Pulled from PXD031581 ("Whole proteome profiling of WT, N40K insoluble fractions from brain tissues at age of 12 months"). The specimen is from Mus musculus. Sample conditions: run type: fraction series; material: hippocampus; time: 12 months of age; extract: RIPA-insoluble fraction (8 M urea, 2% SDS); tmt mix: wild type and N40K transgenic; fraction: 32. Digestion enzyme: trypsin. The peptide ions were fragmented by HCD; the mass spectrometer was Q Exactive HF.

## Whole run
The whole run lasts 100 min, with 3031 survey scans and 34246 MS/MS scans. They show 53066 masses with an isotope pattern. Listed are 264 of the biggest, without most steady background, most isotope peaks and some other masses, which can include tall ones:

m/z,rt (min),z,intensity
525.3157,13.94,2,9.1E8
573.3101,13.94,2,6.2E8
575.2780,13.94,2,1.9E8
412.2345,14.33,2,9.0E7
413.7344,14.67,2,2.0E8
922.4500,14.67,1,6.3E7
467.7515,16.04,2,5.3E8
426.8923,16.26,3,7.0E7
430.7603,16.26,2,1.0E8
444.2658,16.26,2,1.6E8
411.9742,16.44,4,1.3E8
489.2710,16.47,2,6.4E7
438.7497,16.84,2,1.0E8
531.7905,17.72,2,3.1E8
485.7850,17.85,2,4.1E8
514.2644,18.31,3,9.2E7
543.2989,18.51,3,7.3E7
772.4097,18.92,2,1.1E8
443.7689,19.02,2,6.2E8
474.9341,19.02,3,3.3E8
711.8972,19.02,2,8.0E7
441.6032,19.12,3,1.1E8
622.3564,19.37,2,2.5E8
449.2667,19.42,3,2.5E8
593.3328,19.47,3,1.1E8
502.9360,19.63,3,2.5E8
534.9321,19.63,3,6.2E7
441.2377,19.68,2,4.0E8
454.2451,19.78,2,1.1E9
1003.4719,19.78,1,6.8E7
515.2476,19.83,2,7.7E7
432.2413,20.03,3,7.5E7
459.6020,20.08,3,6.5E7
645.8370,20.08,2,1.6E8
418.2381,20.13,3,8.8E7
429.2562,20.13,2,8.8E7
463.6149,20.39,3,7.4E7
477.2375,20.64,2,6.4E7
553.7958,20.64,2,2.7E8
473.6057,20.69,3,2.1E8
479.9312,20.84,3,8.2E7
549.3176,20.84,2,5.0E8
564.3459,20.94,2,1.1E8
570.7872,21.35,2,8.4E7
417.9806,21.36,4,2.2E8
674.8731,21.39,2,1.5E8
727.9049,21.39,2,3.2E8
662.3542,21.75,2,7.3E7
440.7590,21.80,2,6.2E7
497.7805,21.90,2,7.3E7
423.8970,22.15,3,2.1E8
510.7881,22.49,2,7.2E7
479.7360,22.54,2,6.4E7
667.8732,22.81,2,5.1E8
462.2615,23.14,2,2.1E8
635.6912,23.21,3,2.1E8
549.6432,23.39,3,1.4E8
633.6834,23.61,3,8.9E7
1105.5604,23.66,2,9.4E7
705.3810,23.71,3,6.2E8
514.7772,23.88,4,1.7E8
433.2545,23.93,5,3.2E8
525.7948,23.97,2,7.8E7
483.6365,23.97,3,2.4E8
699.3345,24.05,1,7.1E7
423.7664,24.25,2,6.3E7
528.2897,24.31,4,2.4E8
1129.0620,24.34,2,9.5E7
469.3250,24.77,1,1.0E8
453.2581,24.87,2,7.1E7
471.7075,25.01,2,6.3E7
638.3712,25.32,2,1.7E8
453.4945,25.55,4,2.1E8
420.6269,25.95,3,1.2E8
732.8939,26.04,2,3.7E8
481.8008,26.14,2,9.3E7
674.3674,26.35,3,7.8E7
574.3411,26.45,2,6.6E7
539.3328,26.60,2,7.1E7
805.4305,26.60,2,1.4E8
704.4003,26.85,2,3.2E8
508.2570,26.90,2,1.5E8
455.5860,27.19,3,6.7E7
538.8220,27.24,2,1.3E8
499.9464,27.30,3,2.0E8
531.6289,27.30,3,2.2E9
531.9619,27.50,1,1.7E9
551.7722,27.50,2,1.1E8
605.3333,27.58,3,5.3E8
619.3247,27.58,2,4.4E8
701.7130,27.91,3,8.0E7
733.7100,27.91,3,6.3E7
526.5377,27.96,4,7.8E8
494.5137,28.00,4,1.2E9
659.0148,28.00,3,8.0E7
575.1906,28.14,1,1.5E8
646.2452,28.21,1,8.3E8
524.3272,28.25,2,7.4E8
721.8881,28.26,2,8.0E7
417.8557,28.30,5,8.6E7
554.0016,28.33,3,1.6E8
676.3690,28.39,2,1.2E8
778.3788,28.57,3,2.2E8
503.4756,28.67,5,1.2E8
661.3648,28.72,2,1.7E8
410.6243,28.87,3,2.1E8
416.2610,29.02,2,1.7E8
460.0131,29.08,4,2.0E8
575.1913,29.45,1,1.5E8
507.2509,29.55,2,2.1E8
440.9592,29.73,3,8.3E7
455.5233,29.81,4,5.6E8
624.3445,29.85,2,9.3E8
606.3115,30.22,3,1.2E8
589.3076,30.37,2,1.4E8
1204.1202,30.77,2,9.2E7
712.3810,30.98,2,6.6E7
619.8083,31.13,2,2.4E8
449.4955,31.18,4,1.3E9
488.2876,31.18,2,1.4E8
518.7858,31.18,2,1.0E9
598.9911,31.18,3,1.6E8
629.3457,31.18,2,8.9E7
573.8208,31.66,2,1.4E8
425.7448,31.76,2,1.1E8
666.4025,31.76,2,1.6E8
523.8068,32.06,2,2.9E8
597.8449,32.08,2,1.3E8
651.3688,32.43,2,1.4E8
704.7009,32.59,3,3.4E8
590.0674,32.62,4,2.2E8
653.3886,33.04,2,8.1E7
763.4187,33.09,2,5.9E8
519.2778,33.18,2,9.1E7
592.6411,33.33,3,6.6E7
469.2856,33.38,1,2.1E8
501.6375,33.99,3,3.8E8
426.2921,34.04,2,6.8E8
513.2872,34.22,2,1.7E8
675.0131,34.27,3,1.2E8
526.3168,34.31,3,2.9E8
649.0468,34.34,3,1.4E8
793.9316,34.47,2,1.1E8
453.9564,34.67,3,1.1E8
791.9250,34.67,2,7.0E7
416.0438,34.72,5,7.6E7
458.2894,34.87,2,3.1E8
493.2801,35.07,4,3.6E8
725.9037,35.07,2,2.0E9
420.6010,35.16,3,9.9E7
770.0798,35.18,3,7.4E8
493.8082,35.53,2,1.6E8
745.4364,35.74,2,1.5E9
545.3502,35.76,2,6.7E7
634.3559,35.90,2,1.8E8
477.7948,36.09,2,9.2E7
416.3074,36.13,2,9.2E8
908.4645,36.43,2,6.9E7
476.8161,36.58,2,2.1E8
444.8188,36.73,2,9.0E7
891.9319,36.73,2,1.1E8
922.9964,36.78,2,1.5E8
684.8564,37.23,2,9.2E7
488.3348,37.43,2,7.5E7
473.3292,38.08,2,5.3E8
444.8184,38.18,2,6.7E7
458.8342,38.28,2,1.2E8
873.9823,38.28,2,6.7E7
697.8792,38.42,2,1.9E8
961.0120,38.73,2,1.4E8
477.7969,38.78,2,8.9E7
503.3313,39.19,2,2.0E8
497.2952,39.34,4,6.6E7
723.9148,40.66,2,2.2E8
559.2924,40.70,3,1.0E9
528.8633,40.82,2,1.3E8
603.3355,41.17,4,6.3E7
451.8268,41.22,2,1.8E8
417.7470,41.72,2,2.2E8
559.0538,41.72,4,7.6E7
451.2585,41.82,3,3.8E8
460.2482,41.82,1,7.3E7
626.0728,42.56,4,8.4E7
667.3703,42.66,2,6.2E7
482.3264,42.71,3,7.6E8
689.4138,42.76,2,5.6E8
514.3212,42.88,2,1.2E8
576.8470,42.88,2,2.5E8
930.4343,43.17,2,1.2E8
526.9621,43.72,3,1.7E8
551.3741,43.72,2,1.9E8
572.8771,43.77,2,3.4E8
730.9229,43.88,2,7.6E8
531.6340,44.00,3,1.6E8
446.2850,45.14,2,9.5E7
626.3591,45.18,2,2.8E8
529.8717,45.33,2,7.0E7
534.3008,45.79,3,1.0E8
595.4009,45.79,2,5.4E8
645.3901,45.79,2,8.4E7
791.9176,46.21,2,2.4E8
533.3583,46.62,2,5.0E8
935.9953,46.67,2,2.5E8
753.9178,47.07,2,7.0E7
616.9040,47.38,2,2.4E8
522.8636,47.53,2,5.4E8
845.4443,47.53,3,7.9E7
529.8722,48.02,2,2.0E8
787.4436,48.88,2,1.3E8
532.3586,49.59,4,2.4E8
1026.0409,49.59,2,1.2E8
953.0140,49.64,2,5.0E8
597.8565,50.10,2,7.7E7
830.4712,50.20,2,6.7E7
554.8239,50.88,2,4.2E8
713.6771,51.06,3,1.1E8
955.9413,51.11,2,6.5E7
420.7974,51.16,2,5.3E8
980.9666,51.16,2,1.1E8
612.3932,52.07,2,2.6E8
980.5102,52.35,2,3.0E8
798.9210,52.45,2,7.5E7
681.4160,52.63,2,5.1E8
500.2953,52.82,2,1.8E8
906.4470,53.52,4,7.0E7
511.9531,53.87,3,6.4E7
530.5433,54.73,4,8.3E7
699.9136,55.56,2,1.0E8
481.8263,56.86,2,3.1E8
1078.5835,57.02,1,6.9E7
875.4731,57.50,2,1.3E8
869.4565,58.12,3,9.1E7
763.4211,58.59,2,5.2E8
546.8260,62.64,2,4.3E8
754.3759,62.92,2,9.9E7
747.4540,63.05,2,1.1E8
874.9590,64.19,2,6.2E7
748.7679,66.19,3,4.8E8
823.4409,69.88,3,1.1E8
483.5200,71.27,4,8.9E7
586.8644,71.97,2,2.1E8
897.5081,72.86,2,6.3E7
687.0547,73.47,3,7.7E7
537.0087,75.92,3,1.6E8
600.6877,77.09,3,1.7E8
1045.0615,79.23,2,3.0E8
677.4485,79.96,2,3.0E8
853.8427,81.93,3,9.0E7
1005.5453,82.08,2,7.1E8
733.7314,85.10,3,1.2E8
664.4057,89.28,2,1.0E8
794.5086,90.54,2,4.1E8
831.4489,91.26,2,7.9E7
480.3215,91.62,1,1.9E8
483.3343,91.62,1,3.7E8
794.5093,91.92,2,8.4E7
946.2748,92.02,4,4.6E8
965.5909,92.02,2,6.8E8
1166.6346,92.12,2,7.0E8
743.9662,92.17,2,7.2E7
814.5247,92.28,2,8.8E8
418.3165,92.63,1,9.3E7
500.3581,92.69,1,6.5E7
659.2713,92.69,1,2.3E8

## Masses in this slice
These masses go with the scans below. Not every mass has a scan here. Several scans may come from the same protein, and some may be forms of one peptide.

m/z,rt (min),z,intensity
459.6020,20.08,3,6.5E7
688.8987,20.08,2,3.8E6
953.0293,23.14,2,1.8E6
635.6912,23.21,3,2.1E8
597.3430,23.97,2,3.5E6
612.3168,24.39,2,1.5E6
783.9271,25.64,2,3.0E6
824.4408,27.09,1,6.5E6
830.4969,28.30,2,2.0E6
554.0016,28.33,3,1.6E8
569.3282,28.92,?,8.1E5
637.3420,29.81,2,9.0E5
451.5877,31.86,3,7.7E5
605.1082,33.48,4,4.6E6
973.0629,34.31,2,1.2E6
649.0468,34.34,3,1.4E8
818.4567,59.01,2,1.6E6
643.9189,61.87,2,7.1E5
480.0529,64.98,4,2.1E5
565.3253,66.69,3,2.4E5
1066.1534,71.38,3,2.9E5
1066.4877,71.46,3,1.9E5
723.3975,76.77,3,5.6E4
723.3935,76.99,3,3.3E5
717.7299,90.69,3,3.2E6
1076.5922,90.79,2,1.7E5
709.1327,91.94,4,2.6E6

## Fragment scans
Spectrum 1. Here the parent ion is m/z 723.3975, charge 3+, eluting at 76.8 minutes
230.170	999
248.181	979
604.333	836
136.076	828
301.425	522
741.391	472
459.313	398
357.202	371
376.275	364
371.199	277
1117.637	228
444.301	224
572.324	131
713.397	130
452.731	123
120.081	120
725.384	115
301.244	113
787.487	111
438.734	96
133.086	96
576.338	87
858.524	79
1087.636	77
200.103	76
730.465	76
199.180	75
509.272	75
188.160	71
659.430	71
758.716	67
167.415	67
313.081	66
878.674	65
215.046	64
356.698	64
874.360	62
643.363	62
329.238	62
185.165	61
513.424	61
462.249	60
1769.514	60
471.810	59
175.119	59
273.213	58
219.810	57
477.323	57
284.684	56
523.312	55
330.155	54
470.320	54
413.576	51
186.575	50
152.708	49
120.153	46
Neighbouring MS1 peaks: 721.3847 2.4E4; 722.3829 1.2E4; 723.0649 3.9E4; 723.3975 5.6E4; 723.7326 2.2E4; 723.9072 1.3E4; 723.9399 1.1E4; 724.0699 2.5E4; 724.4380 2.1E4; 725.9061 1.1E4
Candidate sequences: {"[TMT6plex]-TIC[Carbamidomethyl]HYIVEAGASLM[Oxidation]K[TMT6plex] with an M+1 precursor": "confident"}
Fragment annotation:
* 376.275 = y1
* 523.312 = y2
* 444.301 = b2
* 604.333 = b3
* 741.391 = b4
* 371.199 = b4++
* 452.731 = b5++
* 509.272 = b6++
* 459.313 = y2-CH4SO
* 659.430 = y4-CH4SO
* 730.465 = y5-CH4SO
* 787.487 = y6-CH4SO
* 858.524 = y7-CH4SO
* 576.338 = a3
* 713.397 = a4
* 200.103 = internal AGA
* 136.076 = imm(Y)
* 230.170 = intact tag

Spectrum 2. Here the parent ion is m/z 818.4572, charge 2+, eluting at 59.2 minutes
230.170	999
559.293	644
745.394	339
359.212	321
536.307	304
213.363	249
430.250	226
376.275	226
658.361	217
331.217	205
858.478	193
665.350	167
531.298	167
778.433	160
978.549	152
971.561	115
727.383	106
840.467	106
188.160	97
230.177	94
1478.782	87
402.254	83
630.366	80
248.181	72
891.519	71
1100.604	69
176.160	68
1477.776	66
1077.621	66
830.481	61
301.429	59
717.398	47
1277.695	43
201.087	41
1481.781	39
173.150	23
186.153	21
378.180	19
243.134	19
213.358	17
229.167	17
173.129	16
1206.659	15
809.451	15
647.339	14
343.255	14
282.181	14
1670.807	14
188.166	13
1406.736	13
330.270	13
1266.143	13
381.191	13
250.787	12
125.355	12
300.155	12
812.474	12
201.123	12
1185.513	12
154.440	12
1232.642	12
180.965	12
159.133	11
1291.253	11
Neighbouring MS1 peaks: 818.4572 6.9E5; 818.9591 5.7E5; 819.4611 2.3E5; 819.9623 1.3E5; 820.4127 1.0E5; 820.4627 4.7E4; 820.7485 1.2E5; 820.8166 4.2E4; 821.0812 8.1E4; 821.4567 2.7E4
Candidate sequences: {"[TMT6plex]-EAEVSLLEC[Carbamidomethyl]K[TMT6plex]": "confident"}
Fragment annotation:
* 376.275 = y1
* 536.307 = y2
* 665.350 = y3
* 778.433 = y4
* 891.519 = y5
* 978.549 = y6
* 1077.621 = y7
* 1206.659 = y8
* 1277.695 = y9
* 359.212 = b1
* 430.250 = b2
* 559.293 = b3
* 658.361 = b4
* 745.394 = b5
* 858.478 = b6
* 971.561 = b7
* 1100.604 = b8
* 647.339 = y3-H2O
* 727.383 = b5-H2O
* 840.467 = b6-H2O
* 331.217 = a1
* 402.254 = a2
* 531.298 = a3
* 630.366 = a4
* 717.398 = a5
* 830.481 = a6
* 809.451 = precursor-H2O++
* 173.129 = internal SL-CO
* 201.087 = internal AE
* 201.123 = internal SL
* 243.134 = internal LE
* 300.155 = internal AEV
* 230.170 = intact tag

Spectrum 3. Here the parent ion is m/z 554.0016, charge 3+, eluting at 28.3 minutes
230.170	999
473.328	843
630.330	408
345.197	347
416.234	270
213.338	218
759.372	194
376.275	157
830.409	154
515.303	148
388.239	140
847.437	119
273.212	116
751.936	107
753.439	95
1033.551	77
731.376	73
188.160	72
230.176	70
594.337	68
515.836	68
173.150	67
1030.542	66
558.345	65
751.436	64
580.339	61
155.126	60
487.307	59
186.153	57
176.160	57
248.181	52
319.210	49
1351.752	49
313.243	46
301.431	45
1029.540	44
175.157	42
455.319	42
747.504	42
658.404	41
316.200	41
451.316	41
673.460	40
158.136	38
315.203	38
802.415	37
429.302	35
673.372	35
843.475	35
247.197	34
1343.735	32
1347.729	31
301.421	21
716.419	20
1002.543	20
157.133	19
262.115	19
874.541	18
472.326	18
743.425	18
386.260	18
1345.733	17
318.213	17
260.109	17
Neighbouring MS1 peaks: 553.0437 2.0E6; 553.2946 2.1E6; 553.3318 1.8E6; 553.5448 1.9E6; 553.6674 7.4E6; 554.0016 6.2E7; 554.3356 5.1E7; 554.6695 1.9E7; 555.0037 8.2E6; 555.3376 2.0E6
Candidate sequences: {"[TMT6plex]-DAVDEAK[TMT6plex]PK[TMT6plex]": "confident"}
Fragment annotation:
* 376.275 = y1
* 473.328 = y2
* 451.316 = y4++
* 515.836 = y5++
* 658.404 = y8++
* 345.197 = b1
* 416.234 = b2
* 515.303 = b3
* 630.330 = b4
* 759.372 = b5
* 830.409 = b6
* 594.337 = b7++
* 455.319 = y2-H2O
* 388.239 = a2
* 487.307 = a3
* 731.376 = a5
* 802.415 = a6
* 429.302 = internal AK[TMT6plex]
* 558.345 = internal EAK[TMT6plex]
* 673.372 = internal DEAK[TMT6plex]
* 230.170 = intact tag

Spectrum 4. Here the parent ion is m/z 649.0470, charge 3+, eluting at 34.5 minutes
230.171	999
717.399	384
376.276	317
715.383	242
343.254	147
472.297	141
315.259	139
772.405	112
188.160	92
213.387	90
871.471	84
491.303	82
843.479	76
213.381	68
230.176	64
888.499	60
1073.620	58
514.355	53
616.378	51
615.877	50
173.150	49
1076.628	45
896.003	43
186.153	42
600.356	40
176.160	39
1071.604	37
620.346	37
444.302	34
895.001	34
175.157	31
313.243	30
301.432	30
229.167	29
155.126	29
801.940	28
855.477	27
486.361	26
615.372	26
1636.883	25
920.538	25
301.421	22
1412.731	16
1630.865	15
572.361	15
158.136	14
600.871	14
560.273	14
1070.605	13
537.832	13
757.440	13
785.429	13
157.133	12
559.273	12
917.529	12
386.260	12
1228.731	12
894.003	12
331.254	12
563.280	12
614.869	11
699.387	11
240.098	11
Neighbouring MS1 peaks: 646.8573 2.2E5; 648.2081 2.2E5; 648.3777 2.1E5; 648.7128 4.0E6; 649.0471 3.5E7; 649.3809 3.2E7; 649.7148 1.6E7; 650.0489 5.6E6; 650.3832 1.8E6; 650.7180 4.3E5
Candidate sequences: {"[TMT6plex]-IEQDGVK[TMT6plex]PEDK[TMT6plex]": "confident"}
Fragment annotation:
* 376.276 = y1
* 491.303 = y2
* 620.346 = y3
* 717.399 = y4
* 537.832 = y5++
* 615.877 = y7++
* 801.940 = y10++
* 343.254 = b1
* 472.297 = b2
* 600.356 = b3
* 715.383 = b4
* 772.405 = b5
* 871.471 = b6
* 1228.731 = b7
* 614.869 = b7++
* 785.429 = b10++
* 699.387 = y4-H2O
* 315.259 = a1
* 444.302 = a2
* 572.361 = a3
* 843.479 = a6
* 514.355 = internal GVK[TMT6plex]
* 230.171 = intact tag
* 616.378 = y7++ isotope

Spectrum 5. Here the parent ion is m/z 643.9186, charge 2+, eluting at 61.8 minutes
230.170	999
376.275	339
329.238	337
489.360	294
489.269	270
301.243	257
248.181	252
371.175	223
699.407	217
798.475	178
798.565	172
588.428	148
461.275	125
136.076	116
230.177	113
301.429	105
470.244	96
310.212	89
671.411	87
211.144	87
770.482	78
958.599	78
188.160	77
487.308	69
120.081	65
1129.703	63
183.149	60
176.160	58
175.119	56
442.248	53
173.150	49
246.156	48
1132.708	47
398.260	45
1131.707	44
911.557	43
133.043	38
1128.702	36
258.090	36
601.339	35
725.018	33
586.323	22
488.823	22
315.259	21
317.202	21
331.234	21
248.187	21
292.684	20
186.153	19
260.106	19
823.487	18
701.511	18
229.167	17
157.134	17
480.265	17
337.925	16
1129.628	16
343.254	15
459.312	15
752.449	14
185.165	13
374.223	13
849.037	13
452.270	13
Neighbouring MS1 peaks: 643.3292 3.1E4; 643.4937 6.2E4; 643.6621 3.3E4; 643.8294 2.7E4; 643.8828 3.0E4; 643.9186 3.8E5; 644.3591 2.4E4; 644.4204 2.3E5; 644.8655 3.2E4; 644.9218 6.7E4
Candidate sequences: {"[TMT6plex]-VC[Carbamidomethyl]PLVIK[TMT6plex]": "confident"}
Fragment annotation:
* 376.275 = y1
* 489.360 = y2
* 588.428 = y3
* 701.511 = y4
* 798.565 = y5
* 958.599 = y6
* 329.238 = b1
* 489.269 = b2
* 586.323 = b3
* 699.407 = b4
* 798.475 = b5
* 911.557 = b6
* 301.243 = a1
* 461.275 = a2
* 671.411 = a4
* 770.482 = a5
* 183.149 = internal PL-CO
* 211.144 = internal PL
* 258.090 = internal C[Carbamidomethyl]P
* 310.212 = internal PLV
* 371.175 = internal C[Carbamidomethyl]PL
* 470.244 = internal C[Carbamidomethyl]PLV
* 133.043 = imm(C(cam))
* 230.170 = intact tag

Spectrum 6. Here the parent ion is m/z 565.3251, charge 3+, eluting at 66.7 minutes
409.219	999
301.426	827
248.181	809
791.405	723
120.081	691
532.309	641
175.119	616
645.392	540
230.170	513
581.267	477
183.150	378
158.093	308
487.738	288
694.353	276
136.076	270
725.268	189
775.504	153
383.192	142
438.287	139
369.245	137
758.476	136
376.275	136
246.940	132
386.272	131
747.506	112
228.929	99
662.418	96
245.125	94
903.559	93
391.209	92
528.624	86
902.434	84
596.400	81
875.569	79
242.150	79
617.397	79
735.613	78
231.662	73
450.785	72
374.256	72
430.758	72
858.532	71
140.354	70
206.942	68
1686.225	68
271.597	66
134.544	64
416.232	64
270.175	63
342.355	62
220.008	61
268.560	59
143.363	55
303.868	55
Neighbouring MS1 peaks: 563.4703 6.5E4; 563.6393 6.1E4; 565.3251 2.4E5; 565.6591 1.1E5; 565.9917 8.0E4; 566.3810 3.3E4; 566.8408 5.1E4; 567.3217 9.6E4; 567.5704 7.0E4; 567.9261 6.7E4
Candidate sequences: {"[TMT6plex]-RYLLQPLGDFSR": "confident"}
Fragment annotation:
* 175.119 = y1
* 409.219 = y3
* 581.267 = y5
* 694.353 = y6
* 791.405 = y7
* 386.272 = b1
* 662.418 = b3
* 775.504 = b4
* 903.559 = b5
* 158.093 = y1-NH3
* 245.125 = y2-NH3
* 391.209 = y3-H2O
* 902.434 = y8-NH3
* 532.309 = b2-NH3
* 645.392 = b3-NH3
* 758.476 = b4-NH3
* 747.506 = a4
* 875.569 = a5
* 242.150 = internal LQ
* 383.192 = internal PLGD
* 120.081 = imm(F)
* 136.076 = imm(Y)
* 230.170 = intact tag

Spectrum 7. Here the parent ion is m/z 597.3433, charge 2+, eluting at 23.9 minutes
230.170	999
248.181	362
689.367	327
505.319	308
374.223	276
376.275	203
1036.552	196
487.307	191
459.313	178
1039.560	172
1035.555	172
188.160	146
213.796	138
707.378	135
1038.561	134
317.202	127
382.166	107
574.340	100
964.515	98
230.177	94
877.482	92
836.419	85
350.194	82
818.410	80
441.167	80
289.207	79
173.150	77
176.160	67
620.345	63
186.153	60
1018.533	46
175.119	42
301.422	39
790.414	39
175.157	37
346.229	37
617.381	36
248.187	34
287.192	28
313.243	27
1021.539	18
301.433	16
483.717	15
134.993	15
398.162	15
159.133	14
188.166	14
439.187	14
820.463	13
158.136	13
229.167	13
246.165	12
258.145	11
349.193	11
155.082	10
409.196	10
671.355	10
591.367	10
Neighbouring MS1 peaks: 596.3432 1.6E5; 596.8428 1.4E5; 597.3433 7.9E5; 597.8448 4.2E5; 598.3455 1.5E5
Candidate sequences: {"[TMT6plex]-SGISDEK[TMT6plex]": "confident"}
Fragment annotation:
* 376.275 = y1
* 505.319 = y2
* 620.345 = y3
* 707.378 = y4
* 820.463 = y5
* 877.482 = y6
* 317.202 = b1
* 374.223 = b2
* 487.307 = b3
* 574.340 = b4
* 689.367 = b5
* 818.410 = b6
* 671.355 = b5-H2O
* 289.207 = a1
* 346.229 = a2
* 459.313 = a3
* 790.414 = a6
* 258.145 = internal GIS
* 230.170 = intact tag

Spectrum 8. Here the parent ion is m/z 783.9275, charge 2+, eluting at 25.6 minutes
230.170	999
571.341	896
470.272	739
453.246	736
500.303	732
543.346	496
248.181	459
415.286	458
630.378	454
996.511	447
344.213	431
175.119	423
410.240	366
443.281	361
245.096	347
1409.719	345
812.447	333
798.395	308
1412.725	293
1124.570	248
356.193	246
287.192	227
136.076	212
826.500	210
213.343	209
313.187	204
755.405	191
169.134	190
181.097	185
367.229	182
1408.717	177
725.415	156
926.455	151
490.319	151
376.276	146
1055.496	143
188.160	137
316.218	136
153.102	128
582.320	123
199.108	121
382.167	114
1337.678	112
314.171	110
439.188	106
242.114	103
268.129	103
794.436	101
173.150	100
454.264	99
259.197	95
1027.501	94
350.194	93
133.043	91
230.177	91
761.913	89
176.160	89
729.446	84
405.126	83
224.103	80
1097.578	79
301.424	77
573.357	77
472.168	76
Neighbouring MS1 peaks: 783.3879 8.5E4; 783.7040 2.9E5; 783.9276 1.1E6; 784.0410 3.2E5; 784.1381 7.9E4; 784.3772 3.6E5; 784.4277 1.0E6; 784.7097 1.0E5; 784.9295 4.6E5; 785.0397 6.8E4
Candidate sequences: {"[TMT6plex]-GGVGAPGSPSTPPTR": "confident"}
Fragment annotation:
* 175.119 = y1
* 470.272 = y4
* 755.405 = y7
* 996.511 = y10
* 1124.570 = y12
* 287.192 = b1
* 344.213 = b2
* 443.281 = b3
* 500.303 = b4
* 571.341 = b5
* 725.415 = b7
* 812.447 = b8
* 1097.578 = b11
* 356.193 = y3-NH3
* 453.246 = y4-NH3
* 794.436 = b8-H2O
* 259.197 = a1
* 316.218 = a2
* 415.286 = a3
* 543.346 = a5
* 181.097 = internal TP-H2O
* 199.108 = internal TP
* 224.103 = internal PGS-H2O
* 242.114 = internal PGS
* 230.170 = intact tag
Probably mixed in: [TMT6plex]-HSQTDQEPM[Oxidation]C[Carbamidomethyl]PVGM[Oxidation]NK[TMT6plex] (3+), giving y1 376.276, b2 454.264, y2 490.319, b3 582.320, b5 798.395, b6 926.455, b7 1055.496

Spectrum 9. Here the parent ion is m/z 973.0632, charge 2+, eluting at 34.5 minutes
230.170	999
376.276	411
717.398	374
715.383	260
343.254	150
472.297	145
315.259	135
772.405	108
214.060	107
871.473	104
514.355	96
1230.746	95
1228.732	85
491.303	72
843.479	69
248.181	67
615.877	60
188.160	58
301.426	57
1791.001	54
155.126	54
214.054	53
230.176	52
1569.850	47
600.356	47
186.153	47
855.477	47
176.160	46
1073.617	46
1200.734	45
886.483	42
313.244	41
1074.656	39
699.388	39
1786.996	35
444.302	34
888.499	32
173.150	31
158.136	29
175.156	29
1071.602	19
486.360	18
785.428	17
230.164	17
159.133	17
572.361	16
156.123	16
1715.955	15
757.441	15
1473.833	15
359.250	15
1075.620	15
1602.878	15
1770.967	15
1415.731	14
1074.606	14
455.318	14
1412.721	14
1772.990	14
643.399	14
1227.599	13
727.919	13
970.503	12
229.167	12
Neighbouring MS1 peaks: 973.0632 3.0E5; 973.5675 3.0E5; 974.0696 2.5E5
Same neutral mass as scan 4, in a different charge state and at about the same time. Shared peaks include that scan's b5, b6, b7, b10++, y1, y2, y4 and y7++.
Candidate sequences: {"[TMT6plex]-IEQDGVK[TMT6plex]PEDK[TMT6plex]": "confident"}
Fragment annotation:
* 376.276 = y1
* 491.303 = y2
* 717.398 = y4
* 1074.656 = y5
* 1230.746 = y7
* 615.877 = y7++
* 1473.833 = y9
* 1602.878 = y10
* 343.254 = b1
* 472.297 = b2
* 600.356 = b3
* 715.383 = b4
* 772.405 = b5
* 871.473 = b6
* 1228.732 = b7
* 727.919 = b9++
* 1569.850 = b10
* 785.428 = b10++
* 359.250 = y1-NH3
* 699.388 = y4-H2O
* 315.259 = a1
* 444.302 = a2
* 572.361 = a3
* 843.479 = a6
* 1200.734 = a7
* 455.318 = internal K[TMT6plex]P
* 514.355 = internal GVK[TMT6plex]
* 230.170 = intact tag

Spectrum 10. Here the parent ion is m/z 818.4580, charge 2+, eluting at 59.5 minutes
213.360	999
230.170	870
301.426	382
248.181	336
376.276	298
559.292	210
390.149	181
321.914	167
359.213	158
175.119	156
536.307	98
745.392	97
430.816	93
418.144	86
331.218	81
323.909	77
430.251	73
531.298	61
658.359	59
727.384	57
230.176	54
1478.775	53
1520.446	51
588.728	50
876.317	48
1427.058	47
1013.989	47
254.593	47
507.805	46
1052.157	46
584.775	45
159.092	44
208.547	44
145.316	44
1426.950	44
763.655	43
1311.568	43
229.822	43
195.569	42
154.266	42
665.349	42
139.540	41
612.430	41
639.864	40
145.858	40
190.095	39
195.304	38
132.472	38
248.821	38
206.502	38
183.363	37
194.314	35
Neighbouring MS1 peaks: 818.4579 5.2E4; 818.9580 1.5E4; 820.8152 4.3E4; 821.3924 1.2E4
Same precursor as scan 2 and at about the same time. Shared peaks include scan 2's b1, b2, b3, b4, b5, y1, y2 and y3.
Candidate sequences: {"[TMT6plex]-EAEVSLLEC[Carbamidomethyl]K[TMT6plex]": "confident"}
Fragment annotation:
* 376.276 = y1
* 536.307 = y2
* 665.349 = y3
* 359.213 = b1
* 430.251 = b2
* 559.292 = b3
* 658.359 = b4
* 745.392 = b5
* 727.384 = b5-H2O
* 331.218 = a1
* 531.298 = a3
* 230.170 = intact tag

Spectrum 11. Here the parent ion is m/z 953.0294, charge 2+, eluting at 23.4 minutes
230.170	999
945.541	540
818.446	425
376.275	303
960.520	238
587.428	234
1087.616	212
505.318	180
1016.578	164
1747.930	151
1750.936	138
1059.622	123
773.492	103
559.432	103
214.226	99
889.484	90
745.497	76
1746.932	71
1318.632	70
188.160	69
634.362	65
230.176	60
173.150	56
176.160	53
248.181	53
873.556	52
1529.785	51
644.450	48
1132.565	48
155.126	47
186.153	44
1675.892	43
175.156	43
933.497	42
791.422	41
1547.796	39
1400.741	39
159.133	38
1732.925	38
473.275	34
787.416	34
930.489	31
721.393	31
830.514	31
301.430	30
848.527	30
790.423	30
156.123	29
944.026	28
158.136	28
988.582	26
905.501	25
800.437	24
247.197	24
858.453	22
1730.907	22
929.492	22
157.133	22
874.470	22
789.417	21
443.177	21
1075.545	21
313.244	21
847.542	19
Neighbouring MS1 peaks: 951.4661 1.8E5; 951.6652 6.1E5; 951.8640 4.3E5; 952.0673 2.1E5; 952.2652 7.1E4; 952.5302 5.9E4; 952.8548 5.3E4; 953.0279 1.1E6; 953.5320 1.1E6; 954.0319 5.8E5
Candidate sequences: {"[TMT6plex]-K[TMT6plex]GEGDAAPSEEK[TMT6plex]": "confident"}
Fragment annotation:
* 376.275 = y1
* 505.318 = y2
* 634.362 = y3
* 721.393 = y4
* 818.446 = y5
* 889.484 = y6
* 960.520 = y7
* 1075.545 = y8
* 1132.565 = y9
* 1318.632 = y11
* 587.428 = b1
* 644.450 = b2
* 773.492 = b3
* 830.514 = b4
* 945.541 = b5
* 1016.578 = b6
* 1087.616 = b7
* 1400.741 = b10
* 1529.785 = b11
* 800.437 = y5-H2O
* 559.432 = a1
* 745.497 = a3
* 988.582 = a6
* 1059.622 = a7
* 944.026 = precursor-H2O++
* 443.177 = internal PSEE
* 230.170 = intact tag

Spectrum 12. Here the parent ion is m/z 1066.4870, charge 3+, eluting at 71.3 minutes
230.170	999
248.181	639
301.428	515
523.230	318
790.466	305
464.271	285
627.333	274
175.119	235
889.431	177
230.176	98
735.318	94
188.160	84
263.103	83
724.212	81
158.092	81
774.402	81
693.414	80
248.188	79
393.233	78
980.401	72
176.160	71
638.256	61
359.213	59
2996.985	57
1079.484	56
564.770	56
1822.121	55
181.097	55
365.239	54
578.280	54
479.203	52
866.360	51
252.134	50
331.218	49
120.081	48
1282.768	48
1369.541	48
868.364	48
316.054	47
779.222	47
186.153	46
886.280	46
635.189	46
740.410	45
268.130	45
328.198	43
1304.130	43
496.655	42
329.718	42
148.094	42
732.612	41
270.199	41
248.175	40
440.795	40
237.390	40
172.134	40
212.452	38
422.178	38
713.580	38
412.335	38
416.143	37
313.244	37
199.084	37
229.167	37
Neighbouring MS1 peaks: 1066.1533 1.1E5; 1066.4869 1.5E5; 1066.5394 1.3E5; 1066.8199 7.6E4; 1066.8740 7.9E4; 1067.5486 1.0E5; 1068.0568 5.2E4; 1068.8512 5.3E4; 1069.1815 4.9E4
Candidate sequences: {"[TMT6plex]-ESC[Carbamidomethyl]EMNWSDK[TMT6plex]VEVYN[Deamidated]IDDTC[Carbamidomethyl]SR with an M+1 precursor": "possible", "[TMT6plex]-ESC[Carbamidomethyl]EMN[Deamidated]WSDK[TMT6plex]VEVYNIDDTC[Carbamidomethyl]SR with an M+1 precursor": "unlikely", "[TMT6plex]-ESC[Carbamidomethyl]EMNWSDK[TMT6plex]VEVYNIDDTC[Carbamidomethyl]SR with an M+2 precursor": "unlikely"}
Deamidation and a 13C precursor both add about 1 Da.
Fragment annotation, assuming the first:
* 175.119 = y1
* 422.178 = y3
* 523.230 = y4
* 638.256 = y5
* 359.213 = b1
* 735.318 = b4
* 866.360 = b5
* 980.401 = b6
* 158.092 = y1-NH3
* 331.218 = a1
* 578.280 = a3
* 230.170 = intact tag

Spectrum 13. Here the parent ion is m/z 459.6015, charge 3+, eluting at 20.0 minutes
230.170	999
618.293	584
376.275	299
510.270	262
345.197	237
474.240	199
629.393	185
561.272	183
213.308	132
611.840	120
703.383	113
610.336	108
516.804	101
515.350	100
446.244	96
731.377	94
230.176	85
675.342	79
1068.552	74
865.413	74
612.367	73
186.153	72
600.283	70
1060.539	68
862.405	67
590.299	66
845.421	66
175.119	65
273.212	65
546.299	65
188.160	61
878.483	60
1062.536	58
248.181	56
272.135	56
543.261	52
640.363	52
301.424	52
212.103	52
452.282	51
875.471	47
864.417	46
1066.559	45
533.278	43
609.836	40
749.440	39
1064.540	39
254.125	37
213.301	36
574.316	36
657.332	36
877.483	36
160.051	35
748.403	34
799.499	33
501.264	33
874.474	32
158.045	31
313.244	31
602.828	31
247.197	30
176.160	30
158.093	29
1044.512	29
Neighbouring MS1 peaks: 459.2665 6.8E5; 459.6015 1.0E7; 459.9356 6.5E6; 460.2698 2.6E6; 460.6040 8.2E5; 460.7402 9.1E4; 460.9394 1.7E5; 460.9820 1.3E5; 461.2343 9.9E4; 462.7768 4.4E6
Candidate sequences: {"[TMT6plex]-DESGLNRK[TMT6plex]": "confident"}
Fragment annotation:
* 376.275 = y1
* 452.282 = y6++
* 516.804 = y7++
* 345.197 = b1
* 474.240 = b2
* 561.272 = b3
* 618.293 = b4
* 731.377 = b5
* 845.421 = b6
* 501.264 = b7++
* 515.350 = y2-NH3
* 629.393 = y3-NH3
* 799.499 = y5-NH3
* 543.261 = b3-H2O
* 600.283 = b4-H2O
* 446.244 = a2
* 533.278 = a3
* 590.299 = a4
* 703.383 = a5
* 230.170 = intact tag

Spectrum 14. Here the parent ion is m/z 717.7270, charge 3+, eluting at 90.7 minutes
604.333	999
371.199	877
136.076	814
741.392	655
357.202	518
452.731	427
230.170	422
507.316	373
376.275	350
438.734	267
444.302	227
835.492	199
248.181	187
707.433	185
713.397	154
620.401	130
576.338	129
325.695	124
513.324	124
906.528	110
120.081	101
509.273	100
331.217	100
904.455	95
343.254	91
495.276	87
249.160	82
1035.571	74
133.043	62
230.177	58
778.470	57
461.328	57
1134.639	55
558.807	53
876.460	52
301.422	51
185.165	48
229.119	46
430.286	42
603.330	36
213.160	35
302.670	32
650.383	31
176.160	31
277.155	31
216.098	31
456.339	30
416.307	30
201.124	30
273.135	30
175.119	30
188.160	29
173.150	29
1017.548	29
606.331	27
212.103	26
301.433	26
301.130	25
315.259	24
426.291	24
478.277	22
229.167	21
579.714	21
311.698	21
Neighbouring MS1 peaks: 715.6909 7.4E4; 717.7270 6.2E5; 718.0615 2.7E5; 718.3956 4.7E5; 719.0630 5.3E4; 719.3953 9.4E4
Candidate sequences: {"[TMT6plex]-TIC[Carbamidomethyl]HYIVEAGASLMK[TMT6plex]": "confident"}
Fragment annotation:
* 376.275 = y1
* 507.316 = y2
* 620.401 = y3
* 707.433 = y4
* 778.470 = y5
* 835.492 = y6
* 906.528 = y7
* 1035.571 = y8
* 1134.639 = y9
* 331.217 = b1
* 444.302 = b2
* 604.333 = b3
* 741.392 = b4
* 371.199 = b4++
* 904.455 = b5
* 452.731 = b5++
* 1017.548 = b6
* 509.273 = b6++
* 558.807 = b7++
* 426.291 = b2-H2O
* 416.307 = a2
* 576.338 = a3
* 713.397 = a4
* 876.460 = a5
* 185.165 = internal IV-CO
* 201.124 = internal SL
* 213.160 = internal IV
* 216.098 = internal GAS
* 229.119 = internal VE
* 249.160 = internal YI-CO
* 273.135 = internal HY-CO
* 277.155 = internal YI
* 301.130 = internal HY
* 133.043 = imm(C(cam))
* 136.076 = imm(Y)
* 230.170 = intact tag

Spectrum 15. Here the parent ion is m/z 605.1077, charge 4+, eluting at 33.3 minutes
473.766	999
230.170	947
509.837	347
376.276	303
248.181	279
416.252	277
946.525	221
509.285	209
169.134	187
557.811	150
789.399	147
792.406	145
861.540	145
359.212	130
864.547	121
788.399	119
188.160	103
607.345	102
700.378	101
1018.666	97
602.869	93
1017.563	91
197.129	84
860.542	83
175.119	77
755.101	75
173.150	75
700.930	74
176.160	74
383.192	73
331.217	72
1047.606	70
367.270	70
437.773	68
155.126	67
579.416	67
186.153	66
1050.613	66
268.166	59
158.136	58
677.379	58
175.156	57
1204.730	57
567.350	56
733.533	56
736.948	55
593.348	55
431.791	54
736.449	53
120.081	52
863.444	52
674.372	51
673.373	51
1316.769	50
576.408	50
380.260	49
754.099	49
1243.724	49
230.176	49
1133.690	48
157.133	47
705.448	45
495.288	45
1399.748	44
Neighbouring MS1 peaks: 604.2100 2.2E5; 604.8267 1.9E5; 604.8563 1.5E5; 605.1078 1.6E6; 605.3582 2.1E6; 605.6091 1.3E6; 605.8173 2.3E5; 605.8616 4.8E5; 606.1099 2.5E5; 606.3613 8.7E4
Candidate sequences: {"[TMT6plex]-EK[TMT6plex]DDAPVADGVEK[TMT6plex]K[TMT6plex]": "confident"}
Fragment annotation:
* 376.276 = y1
* 733.533 = y2
* 367.270 = y2++
* 431.791 = y3++
* 1018.666 = y5
* 509.837 = y5++
* 1133.690 = y6
* 567.350 = y6++
* 1204.730 = y7
* 602.869 = y7++
* 700.930 = y9++
* 736.449 = y10++
* 359.212 = b1
* 416.252 = b3++
* 946.525 = b4
* 473.766 = b4++
* 1017.563 = b5
* 509.285 = b5++
* 557.811 = b6++
* 607.345 = b7++
* 1399.748 = b9
* 700.378 = b9++
* 331.217 = a1
* 169.134 = internal PV-CO
* 197.129 = internal PV
* 268.166 = internal APV
* 383.192 = internal DAPV
* 230.170 = intact tag
* 736.948 = y10++ isotope

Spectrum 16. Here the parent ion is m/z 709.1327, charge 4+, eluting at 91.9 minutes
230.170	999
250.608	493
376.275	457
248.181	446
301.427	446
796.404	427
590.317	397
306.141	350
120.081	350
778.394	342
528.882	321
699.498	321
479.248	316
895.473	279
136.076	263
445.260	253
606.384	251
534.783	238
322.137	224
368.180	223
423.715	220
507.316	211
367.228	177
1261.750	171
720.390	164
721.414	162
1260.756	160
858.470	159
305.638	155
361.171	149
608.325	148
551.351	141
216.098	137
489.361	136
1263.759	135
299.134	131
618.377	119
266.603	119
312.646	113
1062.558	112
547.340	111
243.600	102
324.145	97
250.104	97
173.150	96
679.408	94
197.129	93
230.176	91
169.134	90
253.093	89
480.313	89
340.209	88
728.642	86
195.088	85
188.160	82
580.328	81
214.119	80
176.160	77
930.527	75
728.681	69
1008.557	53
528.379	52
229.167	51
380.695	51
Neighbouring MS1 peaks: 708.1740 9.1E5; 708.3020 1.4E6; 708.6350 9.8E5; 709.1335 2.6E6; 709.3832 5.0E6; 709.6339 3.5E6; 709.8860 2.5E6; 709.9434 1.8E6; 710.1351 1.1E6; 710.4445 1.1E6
Candidate sequences: {"[TMT6plex]-TNYTSVLTNVGAALHGFHDVMK[TMT6plex]": "confident"}
Fragment annotation:
* 376.275 = y1
* 507.316 = y2
* 606.384 = y3
* 721.414 = y4
* 858.470 = y5
* 1062.558 = y7
* 445.260 = b2
* 608.325 = b3
* 796.404 = b5
* 895.473 = b6
* 1008.557 = b7
* 590.317 = b3-H2O
* 778.394 = b5-H2O
* 580.328 = a3
* 120.081 = imm(F)
* 136.076 = imm(Y)
* 230.170 = intact tag

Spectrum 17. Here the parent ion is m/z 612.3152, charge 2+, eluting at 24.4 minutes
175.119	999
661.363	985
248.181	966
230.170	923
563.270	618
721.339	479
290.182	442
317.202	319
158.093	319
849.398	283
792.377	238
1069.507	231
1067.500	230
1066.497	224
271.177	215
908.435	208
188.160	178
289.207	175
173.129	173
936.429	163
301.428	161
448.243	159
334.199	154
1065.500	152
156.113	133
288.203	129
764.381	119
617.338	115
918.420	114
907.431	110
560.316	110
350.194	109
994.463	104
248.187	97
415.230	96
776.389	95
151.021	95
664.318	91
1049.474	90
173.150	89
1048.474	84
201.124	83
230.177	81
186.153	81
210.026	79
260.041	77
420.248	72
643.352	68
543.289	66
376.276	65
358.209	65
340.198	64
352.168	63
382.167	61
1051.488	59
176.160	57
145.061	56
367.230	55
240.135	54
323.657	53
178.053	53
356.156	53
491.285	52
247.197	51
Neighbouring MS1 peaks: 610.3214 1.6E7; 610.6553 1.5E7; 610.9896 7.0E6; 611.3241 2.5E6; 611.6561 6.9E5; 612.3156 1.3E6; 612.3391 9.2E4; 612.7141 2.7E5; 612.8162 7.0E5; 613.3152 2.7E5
Candidate sequences: {"[TMT6plex]-SMDTGAGSIR": "confident"}
Fragment annotation:
* 175.119 = y1
* 288.203 = y2
* 560.316 = y6
* 661.363 = y7
* 776.389 = y8
* 907.431 = y9
* 317.202 = b1
* 448.243 = b2
* 563.270 = b3
* 664.318 = b4
* 721.339 = b5
* 792.377 = b6
* 849.398 = b7
* 936.429 = b8
* 158.093 = y1-NH3
* 271.177 = y2-NH3
* 358.209 = y3-NH3
* 415.230 = y4-NH3
* 543.289 = y6-NH3
* 643.352 = y7-H2O
* 918.420 = b8-H2O
* 289.207 = a1
* 420.248 = a2
* 764.381 = a6
* 908.435 = a8
* 145.061 = internal GS
* 173.129 = internal SI-CO
* 201.124 = internal SI
* 230.170 = intact tag

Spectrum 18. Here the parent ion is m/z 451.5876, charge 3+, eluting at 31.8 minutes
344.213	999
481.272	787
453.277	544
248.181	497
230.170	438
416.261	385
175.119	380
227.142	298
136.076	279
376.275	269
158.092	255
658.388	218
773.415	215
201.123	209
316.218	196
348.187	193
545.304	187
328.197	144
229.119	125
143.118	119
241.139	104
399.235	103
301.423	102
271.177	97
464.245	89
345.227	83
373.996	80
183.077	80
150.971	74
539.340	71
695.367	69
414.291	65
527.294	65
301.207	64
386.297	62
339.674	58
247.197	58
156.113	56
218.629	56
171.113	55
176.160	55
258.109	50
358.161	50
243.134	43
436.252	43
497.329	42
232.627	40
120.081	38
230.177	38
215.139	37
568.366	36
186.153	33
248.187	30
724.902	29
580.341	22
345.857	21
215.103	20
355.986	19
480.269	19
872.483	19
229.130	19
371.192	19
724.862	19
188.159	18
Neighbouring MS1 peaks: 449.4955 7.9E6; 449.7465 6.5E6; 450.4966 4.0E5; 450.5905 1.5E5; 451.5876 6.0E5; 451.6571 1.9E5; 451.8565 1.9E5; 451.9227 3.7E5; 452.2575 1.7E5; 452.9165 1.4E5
Candidate sequences: {"[TMT6plex]-NHVDLEAGLR": "confident"}
Fragment annotation:
* 175.119 = y1
* 345.227 = y3
* 416.261 = y4
* 545.304 = y5
* 658.388 = y6
* 773.415 = y7
* 872.483 = y8
* 344.213 = b1
* 481.272 = b2
* 241.139 = b2++
* 580.341 = b3
* 695.367 = b4
* 348.187 = b4++
* 158.092 = y1-NH3
* 271.177 = y2-NH3
* 328.197 = y3-NH3
* 399.235 = y4-NH3
* 527.294 = y5-H2O
* 464.245 = b2-NH3
* 232.627 = b2-NH3++
* 339.674 = b4-NH3++
* 316.218 = a1
* 453.277 = a2
* 143.118 = internal GL-CO
* 171.113 = internal GL
* 201.123 = internal DL-CO
* 215.103 = internal VD
* 215.139 = internal LE-CO
* 229.119 = internal DL
* 243.134 = internal LE
* 258.109 = internal EAG
* 358.161 = internal DLE
* 371.192 = internal LEAG
* 230.170 = intact tag

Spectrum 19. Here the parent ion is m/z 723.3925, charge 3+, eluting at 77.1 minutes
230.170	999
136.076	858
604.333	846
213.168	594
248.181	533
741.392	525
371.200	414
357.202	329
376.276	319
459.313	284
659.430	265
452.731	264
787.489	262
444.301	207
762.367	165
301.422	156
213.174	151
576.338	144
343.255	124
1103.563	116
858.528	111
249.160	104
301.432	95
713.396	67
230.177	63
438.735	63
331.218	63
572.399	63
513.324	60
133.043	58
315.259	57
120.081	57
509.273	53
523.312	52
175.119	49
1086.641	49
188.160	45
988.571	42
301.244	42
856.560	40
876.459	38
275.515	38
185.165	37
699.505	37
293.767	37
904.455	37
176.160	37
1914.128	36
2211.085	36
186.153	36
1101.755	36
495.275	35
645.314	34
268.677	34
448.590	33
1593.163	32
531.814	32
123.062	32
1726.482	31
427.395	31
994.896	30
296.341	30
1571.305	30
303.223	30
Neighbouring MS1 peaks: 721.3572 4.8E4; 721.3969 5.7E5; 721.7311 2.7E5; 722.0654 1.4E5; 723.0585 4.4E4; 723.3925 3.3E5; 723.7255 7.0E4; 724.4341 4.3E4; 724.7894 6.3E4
Candidate sequences: {"[TMT6plex]-TIC[Carbamidomethyl]HYIVEAGASLM[Oxidation]K[TMT6plex] with an M+1 precursor": "confident"}
Fragment annotation:
* 376.276 = y1
* 523.312 = y2
* 331.218 = b1
* 444.301 = b2
* 604.333 = b3
* 741.392 = b4
* 371.200 = b4++
* 904.455 = b5
* 452.731 = b5++
* 509.273 = b6++
* 459.313 = y2-CH4SO
* 572.399 = y3-CH4SO
* 659.430 = y4-CH4SO
* 787.489 = y6-CH4SO
* 858.528 = y7-CH4SO
* 1086.641 = y9-CH4SO
* 303.223 = a1
* 576.338 = a3
* 713.396 = a4
* 876.459 = a5
* 133.043 = imm(C(cam))
* 136.076 = imm(Y)
* 230.170 = intact tag

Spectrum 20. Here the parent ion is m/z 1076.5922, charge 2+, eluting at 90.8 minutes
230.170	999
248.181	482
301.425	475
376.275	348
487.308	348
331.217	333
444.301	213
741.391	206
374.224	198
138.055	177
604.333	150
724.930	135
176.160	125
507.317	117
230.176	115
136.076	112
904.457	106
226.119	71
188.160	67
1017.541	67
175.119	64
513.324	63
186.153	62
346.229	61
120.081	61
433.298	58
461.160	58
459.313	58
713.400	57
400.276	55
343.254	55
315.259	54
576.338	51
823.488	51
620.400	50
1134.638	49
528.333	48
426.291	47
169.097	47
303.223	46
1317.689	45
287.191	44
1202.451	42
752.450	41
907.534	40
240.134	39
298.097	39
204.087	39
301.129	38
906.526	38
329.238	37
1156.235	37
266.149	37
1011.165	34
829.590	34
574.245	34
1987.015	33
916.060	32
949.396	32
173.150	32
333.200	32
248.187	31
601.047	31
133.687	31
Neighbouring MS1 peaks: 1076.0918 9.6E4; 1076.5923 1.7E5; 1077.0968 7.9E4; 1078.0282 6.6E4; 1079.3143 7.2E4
Candidate sequences: {"[TMT6plex]-TIC[Carbamidomethyl]HYIVEAGASLMK[TMT6plex] with an M+1 precursor": "confident"}
Fragment annotation:
* 376.275 = y1
* 507.317 = y2
* 620.400 = y3
* 906.526 = y7
* 1134.638 = y9
* 331.217 = b1
* 444.301 = b2
* 604.333 = b3
* 741.391 = b4
* 904.457 = b5
* 1017.541 = b6
* 426.291 = b2-H2O
* 303.223 = a1
* 576.338 = a3
* 713.400 = a4
* 461.160 = internal C[Carbamidomethyl]HY
* 574.245 = internal IC[Carbamidomethyl]HY
* 136.076 = imm(Y)
* 230.170 = intact tag
* 907.534 = y7 isotope

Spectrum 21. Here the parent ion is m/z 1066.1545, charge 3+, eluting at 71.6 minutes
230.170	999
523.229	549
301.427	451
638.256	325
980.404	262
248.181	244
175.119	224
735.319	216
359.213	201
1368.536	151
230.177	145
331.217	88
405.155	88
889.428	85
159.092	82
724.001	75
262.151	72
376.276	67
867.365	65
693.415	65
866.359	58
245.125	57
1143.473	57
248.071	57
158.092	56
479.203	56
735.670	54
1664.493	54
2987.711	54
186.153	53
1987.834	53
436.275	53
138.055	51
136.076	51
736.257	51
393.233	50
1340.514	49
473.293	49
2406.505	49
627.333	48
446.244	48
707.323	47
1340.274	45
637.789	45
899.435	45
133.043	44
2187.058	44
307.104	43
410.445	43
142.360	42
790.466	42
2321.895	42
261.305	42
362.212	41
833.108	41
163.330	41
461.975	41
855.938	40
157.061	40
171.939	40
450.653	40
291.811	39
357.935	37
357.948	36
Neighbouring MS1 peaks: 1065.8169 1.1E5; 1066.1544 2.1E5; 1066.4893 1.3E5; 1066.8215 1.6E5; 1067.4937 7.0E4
Candidate sequences: {"[TMT6plex]-ESC[Carbamidomethyl]EMNWSDK[TMT6plex]VEVYNIDDTC[Carbamidomethyl]SR with an M+1 precursor": "confident"}
Fragment annotation:
* 175.119 = y1
* 262.151 = y2
* 523.229 = y4
* 638.256 = y5
* 1143.473 = y9
* 359.213 = b1
* 446.244 = b2
* 735.319 = b4
* 866.359 = b5
* 980.404 = b6
* 1368.536 = b9
* 158.092 = y1-NH3
* 245.125 = y2-NH3
* 405.155 = y3-NH3
* 736.257 = y6-NH3
* 331.217 = a1
* 707.323 = a4
* 248.071 = internal SC[Carbamidomethyl]
* 473.293 = internal DK[TMT6plex]
* 133.043 = imm(C(cam))
* 136.076 = imm(Y)
* 159.092 = imm(W)
* 230.170 = intact tag
* 867.365 = b5 isotope

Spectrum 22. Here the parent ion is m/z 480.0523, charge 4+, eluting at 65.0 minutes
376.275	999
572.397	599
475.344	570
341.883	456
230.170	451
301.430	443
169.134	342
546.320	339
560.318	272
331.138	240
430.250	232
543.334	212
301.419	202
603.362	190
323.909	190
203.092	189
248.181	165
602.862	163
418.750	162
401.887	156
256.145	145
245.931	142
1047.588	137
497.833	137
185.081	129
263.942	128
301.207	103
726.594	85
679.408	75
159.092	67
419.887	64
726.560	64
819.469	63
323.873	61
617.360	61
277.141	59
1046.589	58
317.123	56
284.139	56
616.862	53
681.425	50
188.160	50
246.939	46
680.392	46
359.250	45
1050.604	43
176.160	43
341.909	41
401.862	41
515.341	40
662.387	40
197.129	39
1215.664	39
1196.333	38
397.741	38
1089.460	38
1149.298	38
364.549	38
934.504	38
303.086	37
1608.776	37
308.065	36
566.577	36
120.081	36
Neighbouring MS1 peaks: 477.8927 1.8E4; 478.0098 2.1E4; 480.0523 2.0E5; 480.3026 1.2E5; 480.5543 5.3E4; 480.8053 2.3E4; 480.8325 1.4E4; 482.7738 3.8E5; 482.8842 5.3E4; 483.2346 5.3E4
Candidate sequences: {"[TMT6plex]-AELHRPWLLPVK[TMT6plex]": "confident"}
Fragment annotation:
* 376.275 = y1
* 475.344 = y2
* 572.397 = y3
* 301.207 = b1
* 430.250 = b2
* 543.334 = b3
* 680.392 = b4
* 418.750 = b5++
* 560.318 = b7++
* 616.862 = b8++
* 359.250 = y1-NH3
* 662.387 = b4-H2O
* 819.469 = b5-NH3
* 515.341 = a3
* 159.092 = imm(W)
* 230.170 = intact tag
* 617.360 = b8++ isotope

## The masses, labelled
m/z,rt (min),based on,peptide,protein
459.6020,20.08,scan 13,[TMT6plex]-DESGLNRK[TMT6plex],Septin4 (or a close relative)
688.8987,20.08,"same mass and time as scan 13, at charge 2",[TMT6plex]-DESGLNRK[TMT6plex],Septin4 (or a close relative)
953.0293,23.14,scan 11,[TMT6plex]-K[TMT6plex]GEGDAAPSEEK[TMT6plex],Gap43
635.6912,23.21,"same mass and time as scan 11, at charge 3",[TMT6plex]-K[TMT6plex]GEGDAAPSEEK[TMT6plex],Gap43
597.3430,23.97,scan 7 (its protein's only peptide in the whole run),[TMT6plex]-SGISDEK[TMT6plex],Diaph2 (rests on one peptide)
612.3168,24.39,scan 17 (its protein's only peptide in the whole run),[TMT6plex]-SMDTGAGSIR,Atp5if1 (rests on one peptide)
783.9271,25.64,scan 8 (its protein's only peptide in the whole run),[TMT6plex]-GGVGAPGSPSTPPTR,Ppm1h (rests on one peptide)
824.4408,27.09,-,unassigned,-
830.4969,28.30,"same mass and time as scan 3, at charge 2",[TMT6plex]-DAVDEAK[TMT6plex]PK[TMT6plex],Gap43
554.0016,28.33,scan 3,[TMT6plex]-DAVDEAK[TMT6plex]PK[TMT6plex],Gap43
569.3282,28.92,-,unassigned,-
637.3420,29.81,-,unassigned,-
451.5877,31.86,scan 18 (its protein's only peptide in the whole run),[TMT6plex]-NHVDLEAGLR,Zcchc14 (rests on one peptide)
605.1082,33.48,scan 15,[TMT6plex]-EK[TMT6plex]DDAPVADGVEK[TMT6plex]K[TMT6plex],Gap43
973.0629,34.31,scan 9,[TMT6plex]-IEQDGVK[TMT6plex]PEDK[TMT6plex],Gap43
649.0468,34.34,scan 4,[TMT6plex]-IEQDGVK[TMT6plex]PEDK[TMT6plex],Gap43
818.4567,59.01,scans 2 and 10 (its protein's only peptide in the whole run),[TMT6plex]-EAEVSLLEC[Carbamidomethyl]K[TMT6plex],Nhlrc1 (rests on one peptide)
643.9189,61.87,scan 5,[TMT6plex]-VC[Carbamidomethyl]PLVIK[TMT6plex],Mon2
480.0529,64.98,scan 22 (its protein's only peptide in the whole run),[TMT6plex]-AELHRPWLLPVK[TMT6plex],Arrdc3 (rests on one peptide)
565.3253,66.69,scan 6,[TMT6plex]-RYLLQPLGDFSR,Mon2
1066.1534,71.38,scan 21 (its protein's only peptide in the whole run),[TMT6plex]-ESC[Carbamidomethyl]EMNWSDK[TMT6plex]VEVYNIDDTC[Carbamidomethyl]SR with an M+1 precursor,Tekt4 (rests on one peptide)
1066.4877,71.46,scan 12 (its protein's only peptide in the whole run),[TMT6plex]-ESC[Carbamidomethyl]EMNWSDK[TMT6plex]VEVYN[Deamidated]IDDTC[Carbamidomethyl]SR with an M+1 precursor (uncertain),Tekt4 (rests on one peptide)
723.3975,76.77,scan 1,[TMT6plex]-TIC[Carbamidomethyl]HYIVEAGASLM[Oxidation]K[TMT6plex] with an M+1 precursor,Dgkz
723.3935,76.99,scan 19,[TMT6plex]-TIC[Carbamidomethyl]HYIVEAGASLM[Oxidation]K[TMT6plex] with an M+1 precursor,Dgkz
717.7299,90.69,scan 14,[TMT6plex]-TIC[Carbamidomethyl]HYIVEAGASLMK[TMT6plex],Dgkz
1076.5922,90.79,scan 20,[TMT6plex]-TIC[Carbamidomethyl]HYIVEAGASLMK[TMT6plex] with an M+1 precursor,Dgkz
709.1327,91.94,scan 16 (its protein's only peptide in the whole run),[TMT6plex]-TNYTSVLTNVGAALHGFHDVMK[TMT6plex],Ppp1r21 (rests on one peptide)

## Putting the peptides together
- Scans 3, 4, 9, 11 and 15: 4 peptides of Neuromodulin (Gap43, P06837). These scans cover residues 20-30, 68-81, 114-125 and 200-208 of its 227 residues.
- Scans 5 and 6: 2 peptides of Protein MON2 homolog (Mon2, Q80TL7). These scans cover residues 274-280 and 1128-1139 of its 1715 residues.